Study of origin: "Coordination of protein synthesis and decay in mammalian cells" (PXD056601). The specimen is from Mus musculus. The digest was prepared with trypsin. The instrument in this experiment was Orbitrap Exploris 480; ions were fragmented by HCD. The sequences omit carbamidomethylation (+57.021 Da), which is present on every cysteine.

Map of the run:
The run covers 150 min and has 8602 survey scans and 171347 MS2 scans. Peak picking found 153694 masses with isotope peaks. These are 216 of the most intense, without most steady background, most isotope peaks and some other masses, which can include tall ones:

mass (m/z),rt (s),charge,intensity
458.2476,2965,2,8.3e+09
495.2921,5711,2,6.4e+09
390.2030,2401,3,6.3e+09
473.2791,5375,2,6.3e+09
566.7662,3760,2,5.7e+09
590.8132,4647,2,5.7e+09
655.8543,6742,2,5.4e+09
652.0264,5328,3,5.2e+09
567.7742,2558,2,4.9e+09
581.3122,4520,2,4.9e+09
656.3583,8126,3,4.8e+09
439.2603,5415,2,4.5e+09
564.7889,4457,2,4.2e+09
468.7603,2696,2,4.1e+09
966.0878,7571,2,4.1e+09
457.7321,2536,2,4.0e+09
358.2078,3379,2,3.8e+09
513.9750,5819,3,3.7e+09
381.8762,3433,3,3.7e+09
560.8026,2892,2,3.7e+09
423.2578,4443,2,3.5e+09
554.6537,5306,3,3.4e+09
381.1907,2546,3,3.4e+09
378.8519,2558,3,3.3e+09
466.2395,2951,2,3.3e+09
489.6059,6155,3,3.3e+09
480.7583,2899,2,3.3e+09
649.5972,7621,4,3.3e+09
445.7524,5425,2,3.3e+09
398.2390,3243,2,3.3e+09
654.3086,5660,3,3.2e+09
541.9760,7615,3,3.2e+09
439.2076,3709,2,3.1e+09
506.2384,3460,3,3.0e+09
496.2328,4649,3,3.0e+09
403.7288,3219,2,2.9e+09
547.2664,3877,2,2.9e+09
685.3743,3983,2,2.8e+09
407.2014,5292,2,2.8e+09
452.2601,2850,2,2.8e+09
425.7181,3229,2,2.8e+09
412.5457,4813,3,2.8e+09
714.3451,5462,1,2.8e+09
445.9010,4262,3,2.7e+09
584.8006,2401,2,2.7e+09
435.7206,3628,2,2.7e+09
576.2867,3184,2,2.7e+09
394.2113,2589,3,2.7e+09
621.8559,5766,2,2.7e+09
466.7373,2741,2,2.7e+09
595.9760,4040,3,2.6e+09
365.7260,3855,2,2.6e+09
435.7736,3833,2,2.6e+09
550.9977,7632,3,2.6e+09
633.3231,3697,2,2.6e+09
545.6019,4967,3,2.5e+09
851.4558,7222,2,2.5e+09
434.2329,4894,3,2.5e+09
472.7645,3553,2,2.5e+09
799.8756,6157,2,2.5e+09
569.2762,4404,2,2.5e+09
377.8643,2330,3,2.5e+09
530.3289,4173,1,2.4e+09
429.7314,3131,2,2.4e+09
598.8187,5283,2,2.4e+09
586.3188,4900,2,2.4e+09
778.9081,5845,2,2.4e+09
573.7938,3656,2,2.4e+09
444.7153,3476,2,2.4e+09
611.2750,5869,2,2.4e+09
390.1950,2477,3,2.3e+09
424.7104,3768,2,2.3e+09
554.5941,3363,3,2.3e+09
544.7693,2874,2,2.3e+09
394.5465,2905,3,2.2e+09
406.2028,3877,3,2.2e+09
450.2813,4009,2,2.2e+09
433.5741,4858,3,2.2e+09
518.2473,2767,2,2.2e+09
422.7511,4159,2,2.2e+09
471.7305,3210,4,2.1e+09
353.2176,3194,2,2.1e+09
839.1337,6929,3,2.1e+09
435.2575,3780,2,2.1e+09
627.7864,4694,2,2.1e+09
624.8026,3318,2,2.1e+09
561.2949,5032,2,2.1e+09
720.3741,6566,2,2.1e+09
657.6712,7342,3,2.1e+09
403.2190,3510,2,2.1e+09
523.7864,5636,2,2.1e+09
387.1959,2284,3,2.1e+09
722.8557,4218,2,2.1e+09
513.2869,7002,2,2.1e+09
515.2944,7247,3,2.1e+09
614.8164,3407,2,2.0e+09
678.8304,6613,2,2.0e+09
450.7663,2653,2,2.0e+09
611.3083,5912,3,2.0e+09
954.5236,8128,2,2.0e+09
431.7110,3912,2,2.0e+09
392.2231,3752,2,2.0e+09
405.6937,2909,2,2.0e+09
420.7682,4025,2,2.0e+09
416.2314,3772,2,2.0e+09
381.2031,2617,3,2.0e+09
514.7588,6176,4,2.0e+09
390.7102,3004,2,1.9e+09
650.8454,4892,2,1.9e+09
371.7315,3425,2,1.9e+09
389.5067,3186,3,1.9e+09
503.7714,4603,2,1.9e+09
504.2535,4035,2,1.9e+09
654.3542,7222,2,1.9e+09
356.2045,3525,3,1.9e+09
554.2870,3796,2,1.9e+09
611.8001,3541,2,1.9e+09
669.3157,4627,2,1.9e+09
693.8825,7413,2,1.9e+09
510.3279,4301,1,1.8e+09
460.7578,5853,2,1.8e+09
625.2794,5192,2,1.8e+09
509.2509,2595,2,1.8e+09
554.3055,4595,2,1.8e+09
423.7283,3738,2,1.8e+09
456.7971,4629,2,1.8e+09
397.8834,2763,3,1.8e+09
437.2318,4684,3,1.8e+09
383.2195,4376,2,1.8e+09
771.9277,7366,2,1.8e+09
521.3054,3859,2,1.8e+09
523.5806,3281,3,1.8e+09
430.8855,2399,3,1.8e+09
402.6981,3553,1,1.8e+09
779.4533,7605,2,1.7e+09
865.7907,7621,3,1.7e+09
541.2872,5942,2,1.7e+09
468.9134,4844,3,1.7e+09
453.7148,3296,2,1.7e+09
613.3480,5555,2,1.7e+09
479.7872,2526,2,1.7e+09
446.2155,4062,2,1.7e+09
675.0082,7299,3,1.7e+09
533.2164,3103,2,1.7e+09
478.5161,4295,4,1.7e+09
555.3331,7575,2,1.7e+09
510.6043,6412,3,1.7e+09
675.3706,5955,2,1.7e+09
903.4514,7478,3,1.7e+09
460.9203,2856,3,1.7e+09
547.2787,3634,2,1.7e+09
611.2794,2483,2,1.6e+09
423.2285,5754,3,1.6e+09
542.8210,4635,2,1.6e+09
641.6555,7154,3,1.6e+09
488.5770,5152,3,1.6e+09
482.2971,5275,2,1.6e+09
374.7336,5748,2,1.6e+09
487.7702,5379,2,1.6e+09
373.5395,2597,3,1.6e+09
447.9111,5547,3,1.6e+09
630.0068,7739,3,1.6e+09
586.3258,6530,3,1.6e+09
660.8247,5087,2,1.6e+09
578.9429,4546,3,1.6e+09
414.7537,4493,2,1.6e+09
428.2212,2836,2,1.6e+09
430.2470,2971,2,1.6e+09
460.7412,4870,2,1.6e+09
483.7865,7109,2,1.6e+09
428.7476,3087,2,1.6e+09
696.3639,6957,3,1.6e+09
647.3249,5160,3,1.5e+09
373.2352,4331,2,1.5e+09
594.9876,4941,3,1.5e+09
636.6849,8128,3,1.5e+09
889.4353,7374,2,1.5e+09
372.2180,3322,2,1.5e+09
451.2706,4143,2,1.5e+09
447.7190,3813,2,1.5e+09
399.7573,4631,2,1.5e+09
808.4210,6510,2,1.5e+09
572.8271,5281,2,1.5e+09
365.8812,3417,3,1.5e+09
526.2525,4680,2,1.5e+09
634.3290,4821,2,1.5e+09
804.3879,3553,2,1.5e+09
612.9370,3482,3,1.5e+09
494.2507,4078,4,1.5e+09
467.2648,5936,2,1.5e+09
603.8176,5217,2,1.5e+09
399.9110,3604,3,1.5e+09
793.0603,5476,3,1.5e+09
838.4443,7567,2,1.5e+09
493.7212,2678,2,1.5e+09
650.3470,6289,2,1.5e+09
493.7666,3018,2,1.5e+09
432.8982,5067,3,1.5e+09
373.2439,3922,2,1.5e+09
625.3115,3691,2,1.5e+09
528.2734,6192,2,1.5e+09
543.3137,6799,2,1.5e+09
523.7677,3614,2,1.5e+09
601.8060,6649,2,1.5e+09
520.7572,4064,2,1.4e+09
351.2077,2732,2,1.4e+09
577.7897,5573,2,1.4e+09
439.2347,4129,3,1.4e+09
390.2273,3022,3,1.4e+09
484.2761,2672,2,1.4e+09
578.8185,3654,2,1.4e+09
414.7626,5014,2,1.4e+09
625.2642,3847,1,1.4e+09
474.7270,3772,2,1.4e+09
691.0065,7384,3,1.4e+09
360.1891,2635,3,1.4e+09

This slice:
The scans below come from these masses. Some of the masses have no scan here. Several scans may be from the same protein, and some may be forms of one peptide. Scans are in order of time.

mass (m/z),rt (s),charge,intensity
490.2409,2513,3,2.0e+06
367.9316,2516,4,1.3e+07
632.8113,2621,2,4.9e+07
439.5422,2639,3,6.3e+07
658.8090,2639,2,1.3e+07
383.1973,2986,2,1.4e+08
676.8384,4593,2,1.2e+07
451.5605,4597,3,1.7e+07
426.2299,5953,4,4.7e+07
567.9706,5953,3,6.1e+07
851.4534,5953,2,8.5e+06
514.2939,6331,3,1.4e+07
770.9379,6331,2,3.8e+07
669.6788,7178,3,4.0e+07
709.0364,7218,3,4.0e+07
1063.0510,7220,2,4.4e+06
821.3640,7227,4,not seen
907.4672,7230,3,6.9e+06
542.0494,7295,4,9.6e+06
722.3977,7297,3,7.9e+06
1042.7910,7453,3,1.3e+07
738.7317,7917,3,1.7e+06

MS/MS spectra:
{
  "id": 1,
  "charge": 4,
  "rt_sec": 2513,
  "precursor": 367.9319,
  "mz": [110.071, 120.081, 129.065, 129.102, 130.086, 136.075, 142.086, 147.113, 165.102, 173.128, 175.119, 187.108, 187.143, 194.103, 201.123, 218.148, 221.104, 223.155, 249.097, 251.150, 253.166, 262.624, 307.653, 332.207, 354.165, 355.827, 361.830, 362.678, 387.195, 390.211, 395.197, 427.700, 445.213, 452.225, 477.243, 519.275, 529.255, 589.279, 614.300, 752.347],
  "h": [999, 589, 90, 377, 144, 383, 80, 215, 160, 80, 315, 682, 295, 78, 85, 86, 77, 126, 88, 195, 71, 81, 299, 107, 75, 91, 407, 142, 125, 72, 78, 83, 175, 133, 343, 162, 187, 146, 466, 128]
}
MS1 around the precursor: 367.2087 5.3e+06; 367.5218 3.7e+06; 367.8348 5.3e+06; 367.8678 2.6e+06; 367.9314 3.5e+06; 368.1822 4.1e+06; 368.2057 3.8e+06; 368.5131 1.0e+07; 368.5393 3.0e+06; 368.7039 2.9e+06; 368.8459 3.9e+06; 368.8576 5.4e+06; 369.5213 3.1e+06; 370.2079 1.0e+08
Shortlist:
#1 HLVETHYHNYR	99%
From: Ribonuclease P protein subunit p40 (Rpp40, Q8R1F9)
What each peak is:
ion	m/z
imm(H)	110.071
imm(Y)	136.075
y1+	175.119
a2+	223.155
b2+	251.150
b3-H2O+	332.207
y3+	452.225
y4+	589.279
y5+	752.347

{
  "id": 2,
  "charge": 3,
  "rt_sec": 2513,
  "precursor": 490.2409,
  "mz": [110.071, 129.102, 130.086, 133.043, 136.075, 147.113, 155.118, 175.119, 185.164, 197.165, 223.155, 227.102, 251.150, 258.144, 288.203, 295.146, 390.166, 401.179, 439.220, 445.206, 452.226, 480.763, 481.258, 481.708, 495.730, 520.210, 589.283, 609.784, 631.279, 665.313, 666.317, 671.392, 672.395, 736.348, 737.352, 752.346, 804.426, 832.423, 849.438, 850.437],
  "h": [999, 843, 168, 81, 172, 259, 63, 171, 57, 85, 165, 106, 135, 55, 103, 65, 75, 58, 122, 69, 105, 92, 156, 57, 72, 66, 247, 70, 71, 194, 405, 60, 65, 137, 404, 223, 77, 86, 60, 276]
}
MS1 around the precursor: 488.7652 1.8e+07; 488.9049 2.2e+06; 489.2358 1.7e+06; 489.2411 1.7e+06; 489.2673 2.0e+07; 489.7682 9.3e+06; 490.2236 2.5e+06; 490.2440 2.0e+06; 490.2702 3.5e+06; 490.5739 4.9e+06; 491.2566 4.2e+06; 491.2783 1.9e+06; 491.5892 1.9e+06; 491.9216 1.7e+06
Same neutral mass as scan 1, in a different charge state and at about the same time. Recurring here: scan 1's b2+, y1+, y3+, y4+ and y5+.
Shortlist:
#1 HLVETHYHNYR	99%
From: Ribonuclease P protein subunit p40 (Rpp40, Q8R1F9)
What each peak is:
ion	m/z
imm(H)	110.071
imm(Y)	136.075
y1+	175.119
a2+	223.155
b2+	251.150
y4++	295.146
y6++	445.206
y3+	452.226
y7++	495.730
y4+	589.283
y9++	609.784
y5+	752.346

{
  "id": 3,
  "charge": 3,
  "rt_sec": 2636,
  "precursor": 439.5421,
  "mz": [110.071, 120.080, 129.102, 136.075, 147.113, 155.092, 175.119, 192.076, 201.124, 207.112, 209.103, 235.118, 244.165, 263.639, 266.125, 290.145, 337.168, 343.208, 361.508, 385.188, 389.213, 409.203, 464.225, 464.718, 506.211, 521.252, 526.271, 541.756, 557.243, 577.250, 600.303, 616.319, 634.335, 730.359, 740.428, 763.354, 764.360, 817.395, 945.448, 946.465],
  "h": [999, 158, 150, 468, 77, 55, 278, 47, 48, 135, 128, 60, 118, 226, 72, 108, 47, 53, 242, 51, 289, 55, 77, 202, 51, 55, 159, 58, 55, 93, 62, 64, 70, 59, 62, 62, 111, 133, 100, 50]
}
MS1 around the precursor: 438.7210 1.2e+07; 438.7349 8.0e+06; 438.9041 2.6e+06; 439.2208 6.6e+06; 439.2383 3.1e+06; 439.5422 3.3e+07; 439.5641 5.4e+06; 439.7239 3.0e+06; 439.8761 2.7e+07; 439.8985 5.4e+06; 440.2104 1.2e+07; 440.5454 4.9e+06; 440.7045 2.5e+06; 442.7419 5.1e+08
Shortlist:
#1 YAHQSGFHVDR	99%
From: Isoleucine--tRNA ligase, cytoplasmic (Iars1, Q8BU30)
What each peak is:
ion	m/z
imm(H)	110.071
imm(F)	120.080
imm(Y)	136.075
y1+	175.119
a2+	207.112
int AH	209.103
y4++	263.639
int HQ	266.125
y2+	290.145
y5++	337.168
y9+++	361.508
y10+++	385.188
y3+	389.213
y7++	409.203
y8-H2O++	464.225
y8-NH3++	464.718
y4+	526.271
y9++	541.756
y6+	730.359
y7+	817.395
y8+	945.448

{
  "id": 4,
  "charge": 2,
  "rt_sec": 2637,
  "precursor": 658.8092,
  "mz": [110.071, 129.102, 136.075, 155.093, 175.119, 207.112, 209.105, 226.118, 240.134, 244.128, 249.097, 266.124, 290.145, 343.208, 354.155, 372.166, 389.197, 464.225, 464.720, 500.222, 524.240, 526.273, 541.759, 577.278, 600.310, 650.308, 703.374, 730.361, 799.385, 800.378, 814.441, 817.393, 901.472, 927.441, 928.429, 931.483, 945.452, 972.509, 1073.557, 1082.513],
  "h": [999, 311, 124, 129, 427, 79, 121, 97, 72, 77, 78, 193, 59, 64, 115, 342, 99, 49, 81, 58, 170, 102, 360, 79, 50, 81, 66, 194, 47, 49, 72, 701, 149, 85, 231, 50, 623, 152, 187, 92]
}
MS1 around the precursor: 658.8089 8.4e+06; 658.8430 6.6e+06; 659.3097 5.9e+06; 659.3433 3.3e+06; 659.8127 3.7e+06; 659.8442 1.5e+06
The same neutral mass as scan 3, at another charge and at about the same time. Shared peaks include scan 3's y1+, y2+, y4+, y6+, y7+, y8+ and y9++.
Shortlist:
#1 YAHQSGFHVDR	99%
From: Isoleucine--tRNA ligase, cytoplasmic (Iars1, Q8BU30)
What each peak is:
ion	m/z
imm(H)	110.071
imm(Y)	136.075
y1+	175.119
a2+	207.112
int AH	209.105
int HQ	266.124
y2+	290.145
b3-H2O+	354.155
b3+	372.166
y8-H2O++	464.225
y8-NH3++	464.720
b4+	500.222
y4+	526.273
y9++	541.759
y10++	577.278
y6+	730.361
y7-H2O+	799.385
y7+	817.393
y8-H2O+	927.441
y8-NH3+	928.429
y8+	945.452
y9+	1082.513

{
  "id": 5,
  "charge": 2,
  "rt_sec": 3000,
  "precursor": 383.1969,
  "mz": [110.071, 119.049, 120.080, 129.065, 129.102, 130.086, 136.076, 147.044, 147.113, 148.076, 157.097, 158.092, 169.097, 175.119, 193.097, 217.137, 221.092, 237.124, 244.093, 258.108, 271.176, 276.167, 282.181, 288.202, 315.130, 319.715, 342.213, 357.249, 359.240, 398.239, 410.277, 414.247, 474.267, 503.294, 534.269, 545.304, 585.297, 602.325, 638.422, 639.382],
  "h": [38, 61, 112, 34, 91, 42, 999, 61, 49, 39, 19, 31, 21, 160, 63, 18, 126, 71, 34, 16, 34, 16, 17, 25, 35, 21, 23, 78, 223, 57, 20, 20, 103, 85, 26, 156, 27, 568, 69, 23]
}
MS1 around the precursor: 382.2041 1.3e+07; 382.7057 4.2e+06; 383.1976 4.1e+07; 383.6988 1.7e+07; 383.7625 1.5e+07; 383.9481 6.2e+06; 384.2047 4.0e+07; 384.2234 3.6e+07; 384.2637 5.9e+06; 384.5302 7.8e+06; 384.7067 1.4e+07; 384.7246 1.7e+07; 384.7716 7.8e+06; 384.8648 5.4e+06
Shortlist:
#1 YGADALR	99%
From: Isoleucine--tRNA ligase, cytoplasmic (Iars1, Q8BU30)
What each peak is:
ion	m/z
int GA	129.065
imm(Y)	136.076
y1-NH3+	158.092
y1+	175.119
a2+	193.097
b2+	221.092
int GAD	244.093
int ADA	258.108
y2-NH3+	271.176
y2+	288.202
int GADA	315.130
y3-NH3+	342.213
y3+	359.240
y4+	474.267
y5+	545.304
y6-NH3+	585.297
y6+	602.325

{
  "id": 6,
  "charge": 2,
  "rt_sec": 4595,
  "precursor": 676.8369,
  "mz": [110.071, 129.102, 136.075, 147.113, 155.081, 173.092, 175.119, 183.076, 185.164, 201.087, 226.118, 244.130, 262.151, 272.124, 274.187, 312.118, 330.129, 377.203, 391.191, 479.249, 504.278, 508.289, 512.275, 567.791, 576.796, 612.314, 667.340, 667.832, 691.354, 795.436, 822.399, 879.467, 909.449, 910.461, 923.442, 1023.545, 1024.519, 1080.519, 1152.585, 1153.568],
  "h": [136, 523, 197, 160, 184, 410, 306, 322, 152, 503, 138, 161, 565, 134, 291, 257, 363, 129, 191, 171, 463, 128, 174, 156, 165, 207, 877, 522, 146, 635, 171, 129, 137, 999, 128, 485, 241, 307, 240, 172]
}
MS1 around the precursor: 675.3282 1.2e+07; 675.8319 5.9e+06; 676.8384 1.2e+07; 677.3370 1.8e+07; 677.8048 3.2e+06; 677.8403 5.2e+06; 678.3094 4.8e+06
Shortlist:
#1 EAELDKYLESR	99%
From: Protein phosphatase 1A (Ppm1a, P49443)
What each peak is:
ion	m/z
imm(Y)	136.075
a2+	173.092
y1+	175.119
b2-H2O+	183.076
b2+	201.087
int DK	244.130
y2+	262.151
b3-H2O+	312.118
b3+	330.129
y3+	391.191
y4+	504.278
y8++	512.275
y9-H2O++	567.791
y9++	576.796
y10++	612.314
y5+	667.340
parent-H2O++	667.832
y6+	795.436
y7+	910.461
y8+	1023.545
y9+	1152.585

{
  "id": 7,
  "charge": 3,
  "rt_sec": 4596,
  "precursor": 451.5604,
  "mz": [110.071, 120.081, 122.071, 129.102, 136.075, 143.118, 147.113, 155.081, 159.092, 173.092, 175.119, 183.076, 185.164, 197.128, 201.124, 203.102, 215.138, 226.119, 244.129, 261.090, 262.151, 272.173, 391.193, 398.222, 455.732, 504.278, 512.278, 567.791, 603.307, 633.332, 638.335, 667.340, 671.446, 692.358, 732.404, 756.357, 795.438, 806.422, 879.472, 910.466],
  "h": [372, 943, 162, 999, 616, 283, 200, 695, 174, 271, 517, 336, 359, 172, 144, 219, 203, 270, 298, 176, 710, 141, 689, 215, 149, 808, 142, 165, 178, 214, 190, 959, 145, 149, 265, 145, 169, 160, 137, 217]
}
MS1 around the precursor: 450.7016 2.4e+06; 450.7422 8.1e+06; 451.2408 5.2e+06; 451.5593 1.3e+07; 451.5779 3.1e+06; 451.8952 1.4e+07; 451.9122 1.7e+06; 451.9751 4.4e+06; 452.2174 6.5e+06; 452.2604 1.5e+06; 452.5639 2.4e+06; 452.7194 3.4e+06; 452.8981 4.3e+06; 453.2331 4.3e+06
Same neutral mass as scan 6, at another charge and at about the same time. Recurring here: scan 6's y1+, y2+, y3+, y4+, y5+, y6+, y7+ and y8++.
Shortlist:
#1 EAELDKYLESR	99%
From: Protein phosphatase 1A (Ppm1a, P49443)
What each peak is:
ion	m/z
imm(Y)	136.075
a2+	173.092
y1+	175.119
b2-H2O+	183.076
y4-NH3++	244.129
y2+	262.151
y3+	391.193
y6++	398.222
y7++	455.732
y4+	504.278
y8++	512.278
y9-H2O++	567.791
y10-H2O++	603.307
y5+	667.340
y6+	795.438
y7+	910.466

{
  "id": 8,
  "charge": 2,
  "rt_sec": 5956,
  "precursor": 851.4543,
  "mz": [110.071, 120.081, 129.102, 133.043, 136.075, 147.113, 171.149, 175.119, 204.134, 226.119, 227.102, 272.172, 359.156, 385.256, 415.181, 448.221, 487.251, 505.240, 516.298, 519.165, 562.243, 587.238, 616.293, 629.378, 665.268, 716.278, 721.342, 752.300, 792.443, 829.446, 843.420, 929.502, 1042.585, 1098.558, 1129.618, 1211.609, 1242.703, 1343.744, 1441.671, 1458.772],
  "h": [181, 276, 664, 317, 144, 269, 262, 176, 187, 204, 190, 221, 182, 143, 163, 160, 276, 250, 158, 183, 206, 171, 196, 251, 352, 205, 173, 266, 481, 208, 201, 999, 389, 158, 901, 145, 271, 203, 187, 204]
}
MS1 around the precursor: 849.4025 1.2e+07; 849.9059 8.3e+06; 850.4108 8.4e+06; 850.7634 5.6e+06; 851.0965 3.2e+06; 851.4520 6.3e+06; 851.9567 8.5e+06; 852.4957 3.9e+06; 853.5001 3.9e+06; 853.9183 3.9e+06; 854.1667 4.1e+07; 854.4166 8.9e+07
Shortlist:
#1 DKDTLSIHYLMLPR	99%
From: Isoleucine--tRNA ligase, cytoplasmic (Iars1, Q8BU30)
What each peak is:
ion	m/z
imm(H)	110.071
imm(Y)	136.075
y1+	175.119
b2-H2O+	226.119
b2-NH3+	227.102
y2+	272.172
b3+	359.156
y3+	385.256
y4+	516.298
y5+	629.378
y6+	792.443
y7+	929.502
y8+	1042.585
y9+	1129.618
y10+	1242.703
y11+	1343.744
y12+	1458.772

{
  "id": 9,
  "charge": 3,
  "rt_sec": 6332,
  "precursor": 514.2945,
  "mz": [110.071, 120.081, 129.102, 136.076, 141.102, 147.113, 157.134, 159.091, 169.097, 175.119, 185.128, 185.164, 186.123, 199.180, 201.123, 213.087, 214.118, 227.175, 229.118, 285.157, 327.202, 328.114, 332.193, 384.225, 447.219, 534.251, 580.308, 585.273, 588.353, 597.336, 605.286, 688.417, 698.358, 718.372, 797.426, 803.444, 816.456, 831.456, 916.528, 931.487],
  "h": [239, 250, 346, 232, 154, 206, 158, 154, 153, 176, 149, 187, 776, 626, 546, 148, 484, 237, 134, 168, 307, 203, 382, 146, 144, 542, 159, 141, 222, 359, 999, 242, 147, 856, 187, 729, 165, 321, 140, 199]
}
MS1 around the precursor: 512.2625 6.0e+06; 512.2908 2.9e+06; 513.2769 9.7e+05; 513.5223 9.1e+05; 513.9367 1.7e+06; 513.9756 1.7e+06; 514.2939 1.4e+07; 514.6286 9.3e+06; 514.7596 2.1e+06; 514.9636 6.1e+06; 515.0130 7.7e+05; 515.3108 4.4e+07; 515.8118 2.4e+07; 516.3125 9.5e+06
Shortlist:
#1 NVIVNGLILASDGQK	99%
From: Isoleucine--tRNA ligase, cytoplasmic (Iars1, Q8BU30)
What each peak is:
ion	m/z
y1-H2O+	129.102
y1+	147.113
int LA-CO	157.134
int LA	185.128
a2+	186.123
int LI-CO	199.180
b2+	214.118
int LI	227.175
int NGL	285.157
b3+	327.202
y3+	332.193
int IVNG	384.225
y4+	447.219
y5+	534.251
b6-NH3+	580.308
b6+	597.336
y6+	605.286
y7+	718.372
y8+	831.456

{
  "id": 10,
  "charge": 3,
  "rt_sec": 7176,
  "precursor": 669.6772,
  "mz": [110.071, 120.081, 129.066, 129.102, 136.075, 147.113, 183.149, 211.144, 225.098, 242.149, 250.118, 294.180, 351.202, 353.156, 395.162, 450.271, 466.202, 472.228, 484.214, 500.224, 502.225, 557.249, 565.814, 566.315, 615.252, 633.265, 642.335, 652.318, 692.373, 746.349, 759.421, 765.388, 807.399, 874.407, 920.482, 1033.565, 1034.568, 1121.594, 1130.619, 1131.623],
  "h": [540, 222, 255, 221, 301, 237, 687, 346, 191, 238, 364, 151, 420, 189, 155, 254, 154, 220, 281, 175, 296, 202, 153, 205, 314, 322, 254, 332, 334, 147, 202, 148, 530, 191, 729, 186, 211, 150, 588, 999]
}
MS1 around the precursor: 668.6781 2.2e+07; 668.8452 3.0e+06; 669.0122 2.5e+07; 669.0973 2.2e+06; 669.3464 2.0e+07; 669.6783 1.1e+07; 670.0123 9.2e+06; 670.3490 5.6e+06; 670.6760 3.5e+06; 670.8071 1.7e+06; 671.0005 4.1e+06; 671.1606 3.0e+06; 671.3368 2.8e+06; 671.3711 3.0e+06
Shortlist:
#1 NYPDPVSIIDKYGADALR	60%
From: Isoleucine--tRNA ligase, cytoplasmic (Iars1, Q8BU30), if the peptide is right
What each peak is:
ion	m/z
imm(Y)	136.075
a2+	250.118
y14++	759.421
y7+	765.388
y10+	1121.594
Probably mixed in: AGGSASAMLQPLLDNQVGFK, charge 3, m/z 668.68; its peaks: b2+ 129.066, y1+ 147.113, y2+ 294.180, y3+ 351.202, y4+ 450.271, b7+ 502.225, b8+ 633.265, y6+ 692.373, b9+ 746.349, y7+ 807.399, b10+ 874.407, y8+ 920.482, y9+ 1033.565, y10+ 1130.619

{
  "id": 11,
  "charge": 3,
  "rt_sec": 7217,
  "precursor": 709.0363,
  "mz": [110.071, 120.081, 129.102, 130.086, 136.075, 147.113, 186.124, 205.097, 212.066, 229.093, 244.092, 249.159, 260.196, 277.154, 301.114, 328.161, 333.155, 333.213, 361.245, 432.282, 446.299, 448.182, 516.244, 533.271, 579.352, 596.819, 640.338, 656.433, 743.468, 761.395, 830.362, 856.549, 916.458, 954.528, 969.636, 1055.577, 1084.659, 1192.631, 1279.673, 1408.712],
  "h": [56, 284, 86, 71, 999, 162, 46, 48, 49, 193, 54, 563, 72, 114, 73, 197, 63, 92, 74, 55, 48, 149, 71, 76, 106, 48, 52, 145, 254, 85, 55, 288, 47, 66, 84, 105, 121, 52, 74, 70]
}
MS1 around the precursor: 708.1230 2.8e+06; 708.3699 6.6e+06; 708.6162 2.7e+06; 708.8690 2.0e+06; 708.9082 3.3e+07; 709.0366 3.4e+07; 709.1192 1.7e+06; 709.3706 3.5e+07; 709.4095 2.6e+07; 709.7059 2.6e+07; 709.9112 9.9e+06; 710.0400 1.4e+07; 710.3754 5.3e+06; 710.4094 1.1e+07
Shortlist:
#1 YLNNVIESHTDFIFATIK	99%
From: Isoleucine--tRNA ligase, cytoplasmic (Iars1, Q8BU30)
What each peak is:
ion	m/z
imm(H)	110.071
imm(F)	120.081
y1-H2O+	129.102
y1-NH3+	130.086
imm(Y)	136.075
y1+	147.113
int NN	229.093
a2+	249.159
y2+	260.196
b2+	277.154
int NNV	328.161
y3+	361.245
y4+	432.282
y5+	579.352
y10++	596.819
y11++	640.338
y13++	761.395
y8+	954.528
y9+	1055.577
y10+	1192.631
y11+	1279.673
y12+	1408.712
Probably mixed in: FGQDIISPLLSVK, charge 2, m/z 708.91; its peaks: b2+ 205.097, b3+ 333.155, y3+ 333.213, y4+ 446.299, b4+ 448.182, y6+ 656.433, y7+ 743.468, y8+ 856.549, y9+ 969.636, y10+ 1084.659

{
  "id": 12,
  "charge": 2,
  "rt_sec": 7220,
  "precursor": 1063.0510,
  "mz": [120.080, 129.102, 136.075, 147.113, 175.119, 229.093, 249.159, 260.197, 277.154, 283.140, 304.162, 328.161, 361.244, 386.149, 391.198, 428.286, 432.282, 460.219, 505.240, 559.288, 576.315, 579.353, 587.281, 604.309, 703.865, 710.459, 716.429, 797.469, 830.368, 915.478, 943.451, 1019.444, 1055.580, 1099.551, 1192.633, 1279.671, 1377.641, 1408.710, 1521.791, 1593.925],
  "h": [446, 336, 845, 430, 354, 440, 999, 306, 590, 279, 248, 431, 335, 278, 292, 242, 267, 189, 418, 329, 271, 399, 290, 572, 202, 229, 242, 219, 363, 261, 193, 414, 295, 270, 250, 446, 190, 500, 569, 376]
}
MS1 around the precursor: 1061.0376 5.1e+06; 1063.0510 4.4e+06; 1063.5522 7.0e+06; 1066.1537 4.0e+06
Same neutral mass as scan 11, in a different charge state and at about the same time. Shared peaks include scan 11's y2+, y3+, y4+, y5+, y9+, y10+, y11+ and y12+.
Shortlist:
#1 YLNNVIESHTDFIFATIK	99%
From: Isoleucine--tRNA ligase, cytoplasmic (Iars1, Q8BU30)
What each peak is:
ion	m/z
imm(F)	120.080
y1-H2O+	129.102
imm(Y)	136.075
y1+	147.113
int NN	229.093
a2+	249.159
y2+	260.197
b2+	277.154
int NNV	328.161
y3+	361.244
b3+	391.198
y4+	432.282
b4+	505.240
a5+	576.315
y5+	579.353
b5-NH3+	587.281
b5+	604.309
y9+	1055.580
y10+	1192.633
y11+	1279.671
y12+	1408.710
y13+	1521.791

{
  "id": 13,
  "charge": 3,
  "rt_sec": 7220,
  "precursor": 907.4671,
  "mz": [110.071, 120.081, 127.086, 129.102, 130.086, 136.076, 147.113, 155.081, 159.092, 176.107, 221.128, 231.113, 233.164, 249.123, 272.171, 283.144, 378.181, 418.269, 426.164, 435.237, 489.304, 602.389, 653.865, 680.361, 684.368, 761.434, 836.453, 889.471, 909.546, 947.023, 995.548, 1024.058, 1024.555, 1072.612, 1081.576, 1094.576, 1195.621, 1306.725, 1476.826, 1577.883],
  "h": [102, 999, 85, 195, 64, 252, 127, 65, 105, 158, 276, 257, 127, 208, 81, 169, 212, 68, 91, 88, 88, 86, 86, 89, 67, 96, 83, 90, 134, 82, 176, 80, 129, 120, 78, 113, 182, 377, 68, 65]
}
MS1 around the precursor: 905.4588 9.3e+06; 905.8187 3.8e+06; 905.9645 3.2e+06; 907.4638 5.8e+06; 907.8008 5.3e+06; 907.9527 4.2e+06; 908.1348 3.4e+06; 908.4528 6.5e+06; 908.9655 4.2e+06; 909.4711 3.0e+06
Shortlist:
#1 FTFYDGPPFATGLPHYGHILAGTIK	99%
From: Isoleucine--tRNA ligase, cytoplasmic (Iars1, Q8BU30)
What each peak is:
ion	m/z
imm(H)	110.071
imm(F)	120.081
int GP-CO	127.086
y1-H2O+	129.102
y1-NH3+	130.086
imm(Y)	136.076
y1+	147.113
int GP	155.081
a2+	221.128
b2-H2O+	231.113
b2+	249.123
b3-H2O+	378.181
y4+	418.269
int FYD	426.164
y5+	489.304
y6+	602.389
y12++	653.865
y9+	909.546
y18++	947.023
y19++	995.548
y20++	1024.058
y20++ isotope	1024.555
y10+	1072.612
y21++	1081.576
y12+	1306.725
y14+	1476.826
y15+	1577.883

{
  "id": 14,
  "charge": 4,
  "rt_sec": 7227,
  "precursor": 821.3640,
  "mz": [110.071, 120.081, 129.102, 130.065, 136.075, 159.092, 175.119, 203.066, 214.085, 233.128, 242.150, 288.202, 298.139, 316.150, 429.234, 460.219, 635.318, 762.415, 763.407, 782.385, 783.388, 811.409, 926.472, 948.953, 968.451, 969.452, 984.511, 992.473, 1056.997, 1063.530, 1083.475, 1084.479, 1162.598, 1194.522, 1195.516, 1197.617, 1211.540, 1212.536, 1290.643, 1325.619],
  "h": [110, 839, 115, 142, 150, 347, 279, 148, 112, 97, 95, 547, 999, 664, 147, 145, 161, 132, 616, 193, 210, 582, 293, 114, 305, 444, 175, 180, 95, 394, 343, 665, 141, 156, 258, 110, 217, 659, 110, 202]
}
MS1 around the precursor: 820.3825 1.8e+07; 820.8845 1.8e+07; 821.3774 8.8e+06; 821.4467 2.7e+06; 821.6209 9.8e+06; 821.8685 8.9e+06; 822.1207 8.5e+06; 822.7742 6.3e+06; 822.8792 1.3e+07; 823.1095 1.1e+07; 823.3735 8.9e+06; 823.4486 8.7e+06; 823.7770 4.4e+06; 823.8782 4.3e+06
Shortlist:
#1 VSEVFDCWFESGSMPYAQVHYPFESKR	90%
From: Isoleucine--tRNA ligase, cytoplasmic (Iars1, Q8BU30)
What each peak is:
ion	m/z
imm(H)	110.071
imm(F)	120.081
imm(Y)	136.075
imm(W)	159.092
y1+	175.119
b3-H2O+	298.139
b3+	316.150
int PYAQ	460.219
y6+	763.407
y13++	811.409
y7+	926.472
y16++	948.953
y17++	992.473
y18++	1056.997
y8+	1063.530
y9+	1162.598
Probably mixed in: DSLLQDGEFTMDLR, charge 2, m/z 820.38; its peaks: b2+ 203.066, y2+ 288.202, b4+ 429.234, y5+ 635.318, y6+ 782.385, y8+ 968.451, y9+ 1083.475, y10+ 1211.540

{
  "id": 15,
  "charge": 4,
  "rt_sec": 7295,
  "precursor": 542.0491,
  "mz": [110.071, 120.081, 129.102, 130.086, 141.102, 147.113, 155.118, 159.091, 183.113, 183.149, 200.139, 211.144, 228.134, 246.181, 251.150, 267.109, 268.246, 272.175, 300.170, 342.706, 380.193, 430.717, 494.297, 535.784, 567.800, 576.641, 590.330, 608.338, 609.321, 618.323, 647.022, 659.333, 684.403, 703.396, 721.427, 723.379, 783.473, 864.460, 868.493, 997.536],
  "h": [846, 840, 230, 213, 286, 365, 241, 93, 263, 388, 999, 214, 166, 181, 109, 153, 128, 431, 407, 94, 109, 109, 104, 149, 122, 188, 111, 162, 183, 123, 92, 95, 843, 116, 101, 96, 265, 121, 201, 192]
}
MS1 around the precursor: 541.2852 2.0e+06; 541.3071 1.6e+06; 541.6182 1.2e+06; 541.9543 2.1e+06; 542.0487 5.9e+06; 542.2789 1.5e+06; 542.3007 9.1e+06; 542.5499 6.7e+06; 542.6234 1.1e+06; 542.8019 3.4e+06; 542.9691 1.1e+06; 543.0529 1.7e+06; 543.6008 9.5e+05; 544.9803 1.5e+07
Shortlist:
#1 NLPLHELITHEFINTFVK	99%
From: Ribonuclease P protein subunit p40 (Rpp40, Q8R1F9)
What each peak is:
ion	m/z
imm(H)	110.071
imm(F)	120.081
y1-H2O+	129.102
y1-NH3+	130.086
y1+	147.113
int LP-CO	183.149
a2+	200.139
int LP	211.144
b2+	228.134
y2+	246.181
int LH	251.150
int HE	267.109
int LHE	380.193
y4+	494.297
y9++	567.800
y14+++	576.641
y5-H2O+	590.330
y5+	608.338
y10-H2O++	609.321
y10++	618.323
y6+	721.427
y14++	864.460
y7+	868.493
y8+	997.536

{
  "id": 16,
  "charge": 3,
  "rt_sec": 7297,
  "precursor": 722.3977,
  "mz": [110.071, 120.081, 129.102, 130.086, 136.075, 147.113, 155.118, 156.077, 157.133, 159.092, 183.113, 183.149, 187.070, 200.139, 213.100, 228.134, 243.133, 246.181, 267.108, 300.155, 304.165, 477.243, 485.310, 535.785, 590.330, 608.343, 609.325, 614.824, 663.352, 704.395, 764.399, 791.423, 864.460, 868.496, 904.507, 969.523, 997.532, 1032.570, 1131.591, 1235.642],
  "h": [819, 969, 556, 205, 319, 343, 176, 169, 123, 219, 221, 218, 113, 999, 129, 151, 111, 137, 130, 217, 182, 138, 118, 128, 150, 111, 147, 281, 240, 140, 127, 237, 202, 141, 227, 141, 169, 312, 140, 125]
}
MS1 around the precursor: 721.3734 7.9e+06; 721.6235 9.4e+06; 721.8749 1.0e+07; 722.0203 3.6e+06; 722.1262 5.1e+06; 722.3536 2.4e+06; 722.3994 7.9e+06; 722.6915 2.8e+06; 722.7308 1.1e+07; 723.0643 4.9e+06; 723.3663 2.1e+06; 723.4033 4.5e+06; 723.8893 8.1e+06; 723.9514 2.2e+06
Same neutral mass as scan 15, at another charge and at about the same time. Shared peaks include scan 15's b2+, y1+, y2+, y5+, y7+, y8+ and y14++.
Shortlist:
#1 NLPLHELITHEFINTFVK	90%
From: Ribonuclease P protein subunit p40 (Rpp40, Q8R1F9)
What each peak is:
ion	m/z
imm(H)	110.071
imm(F)	120.081
y1-H2O+	129.102
y1-NH3+	130.086
y1+	147.113
a2+	200.139
b2+	228.134
int EL	243.133
y2+	246.181
int HE	267.108
int PLHE	477.243
y5-H2O+	590.330
y5+	608.343
y10-H2O++	609.325
y6-NH3+	704.395
y14++	864.460
y7+	868.496
y16++	969.523
y8+	997.532
y10+	1235.642

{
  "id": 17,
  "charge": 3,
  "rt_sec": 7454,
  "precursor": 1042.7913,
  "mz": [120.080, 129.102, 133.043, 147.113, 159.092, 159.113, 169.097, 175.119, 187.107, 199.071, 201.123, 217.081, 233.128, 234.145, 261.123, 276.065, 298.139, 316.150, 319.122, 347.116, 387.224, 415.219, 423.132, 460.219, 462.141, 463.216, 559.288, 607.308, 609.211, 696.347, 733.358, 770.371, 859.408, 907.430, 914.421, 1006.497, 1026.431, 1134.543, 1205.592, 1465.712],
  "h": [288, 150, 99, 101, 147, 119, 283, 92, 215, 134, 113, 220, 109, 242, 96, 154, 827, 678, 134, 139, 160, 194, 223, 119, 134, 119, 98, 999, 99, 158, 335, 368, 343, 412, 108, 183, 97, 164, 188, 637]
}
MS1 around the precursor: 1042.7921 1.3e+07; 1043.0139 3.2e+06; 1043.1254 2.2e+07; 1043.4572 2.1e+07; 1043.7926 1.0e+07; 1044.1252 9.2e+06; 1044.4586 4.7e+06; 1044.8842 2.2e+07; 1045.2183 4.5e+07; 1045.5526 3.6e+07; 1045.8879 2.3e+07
Against scan 14, the neutral mass is about 156.07 Da lighter. Shared peaks include scan 14's b3+. Moved by the same mass, divided by the ion's charge: that scan's y13++ to 733.358 (y12++ here), y17++ to 914.421 (y16++ here).
Shortlist:
#1 VSEVFDCWFESGSMPYAQVHYPFESK	99%
From: Isoleucine--tRNA ligase, cytoplasmic (Iars1, Q8BU30)
What each peak is:
ion	m/z
imm(F)	120.080
y1-H2O+	129.102
imm(C(cam))	133.043
y1+	147.113
imm(W)	159.092
a2+	159.113
b2-H2O+	169.097
b2+	187.107
int SE-H2O	199.071
int SE	217.081
int PY-CO	233.128
y2+	234.145
int PY	261.123
int DC	276.065
b3-H2O+	298.139
b3+	316.150
int CW-CO	319.122
int CW	347.116
a4+	387.224
b4+	415.219
int FDC	423.132
int PYAQ	460.219
int DCW	462.141
int SEVF	463.216
int PYAQV	559.288
y5+	607.308
int FDCW	609.211
int PYAQVH	696.347
y12++	733.358
y6+	770.371
y7+	907.430
y16++	914.421
y8+	1006.497
y10+	1205.592
y12+	1465.712

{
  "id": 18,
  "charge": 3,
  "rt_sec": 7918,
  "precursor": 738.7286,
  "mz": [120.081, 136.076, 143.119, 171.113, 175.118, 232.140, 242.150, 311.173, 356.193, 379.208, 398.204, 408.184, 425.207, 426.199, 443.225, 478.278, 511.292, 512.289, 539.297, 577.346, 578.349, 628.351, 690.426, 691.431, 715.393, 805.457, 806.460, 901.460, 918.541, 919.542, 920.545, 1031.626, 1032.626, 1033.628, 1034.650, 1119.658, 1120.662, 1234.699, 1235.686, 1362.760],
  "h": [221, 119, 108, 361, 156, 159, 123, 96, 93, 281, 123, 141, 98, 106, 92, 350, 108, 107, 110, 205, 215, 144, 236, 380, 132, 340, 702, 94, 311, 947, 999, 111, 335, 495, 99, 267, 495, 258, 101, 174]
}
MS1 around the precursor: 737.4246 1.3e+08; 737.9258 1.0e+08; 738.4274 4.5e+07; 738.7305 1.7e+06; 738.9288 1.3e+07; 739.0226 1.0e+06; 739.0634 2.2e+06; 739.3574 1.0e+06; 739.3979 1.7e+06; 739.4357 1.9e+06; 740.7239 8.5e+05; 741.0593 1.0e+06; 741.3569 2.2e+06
Shortlist:
#1 LAPWVTLTVQGFADSPVAWR	60%
From: Ribonuclease P protein subunit p40 (Rpp40, Q8R1F9), if the peptide is right
What each peak is:
ion	m/z
imm(F)	120.081
y1+	175.118
y5+	628.351
y6+	715.393
y8+	901.460

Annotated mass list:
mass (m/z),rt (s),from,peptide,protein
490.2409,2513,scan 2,HLVETHYHNYR,Rpp40
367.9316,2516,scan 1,HLVETHYHNYR,Rpp40
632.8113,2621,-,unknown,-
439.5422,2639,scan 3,YAHQSGFHVDR,Iars1
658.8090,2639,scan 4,YAHQSGFHVDR,Iars1
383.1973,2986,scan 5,YGADALR,Iars1
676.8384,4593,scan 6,EAELDKYLESR,Ppm1a
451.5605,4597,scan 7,EAELDKYLESR,Ppm1a
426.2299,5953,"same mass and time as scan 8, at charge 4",DKDTLSIHYLMLPR,Iars1
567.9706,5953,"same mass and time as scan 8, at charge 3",DKDTLSIHYLMLPR,Iars1
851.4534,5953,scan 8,DKDTLSIHYLMLPR,Iars1
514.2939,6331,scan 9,NVIVNGLILASDGQK,Iars1
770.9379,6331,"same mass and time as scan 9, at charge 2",NVIVNGLILASDGQK,Iars1
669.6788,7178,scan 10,NYPDPVSIIDKYGADALR (uncertain),"Iars1, if the peptide is right"
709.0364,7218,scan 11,YLNNVIESHTDFIFATIK,Iars1
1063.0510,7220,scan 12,YLNNVIESHTDFIFATIK,Iars1
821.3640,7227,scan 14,VSEVFDCWFESGSMPYAQVHYPFESKR,Iars1
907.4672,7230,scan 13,FTFYDGPPFATGLPHYGHILAGTIK,Iars1
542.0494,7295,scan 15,NLPLHELITHEFINTFVK,Rpp40
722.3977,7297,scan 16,NLPLHELITHEFINTFVK,Rpp40
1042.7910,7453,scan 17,VSEVFDCWFESGSMPYAQVHYPFESK,Iars1
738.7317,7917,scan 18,LAPWVTLTVQGFADSPVAWR (uncertain),"Rpp40, if the peptide is right"

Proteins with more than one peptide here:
- Scans 1, 2, 15 and 16: 2 peptides of Ribonuclease P protein subunit p40 (Rpp40, Q8R1F9). These scans cover residues 31-41 and 71-88 of its 363 residues. Scan 18 may belong here too.
- Scans 3, 4, 5, 8, 9, 11, 12, 13, 14 and 17: 8 peptides of Isoleucine--tRNA ligase, cytoplasmic (Iars1, Q8BU30). These scans cover residues 41-65, 71-81, 520-546, 586-600, 618-624, 795-808 and 1021-1038 of its 1262 residues. Scan 10 may belong here too.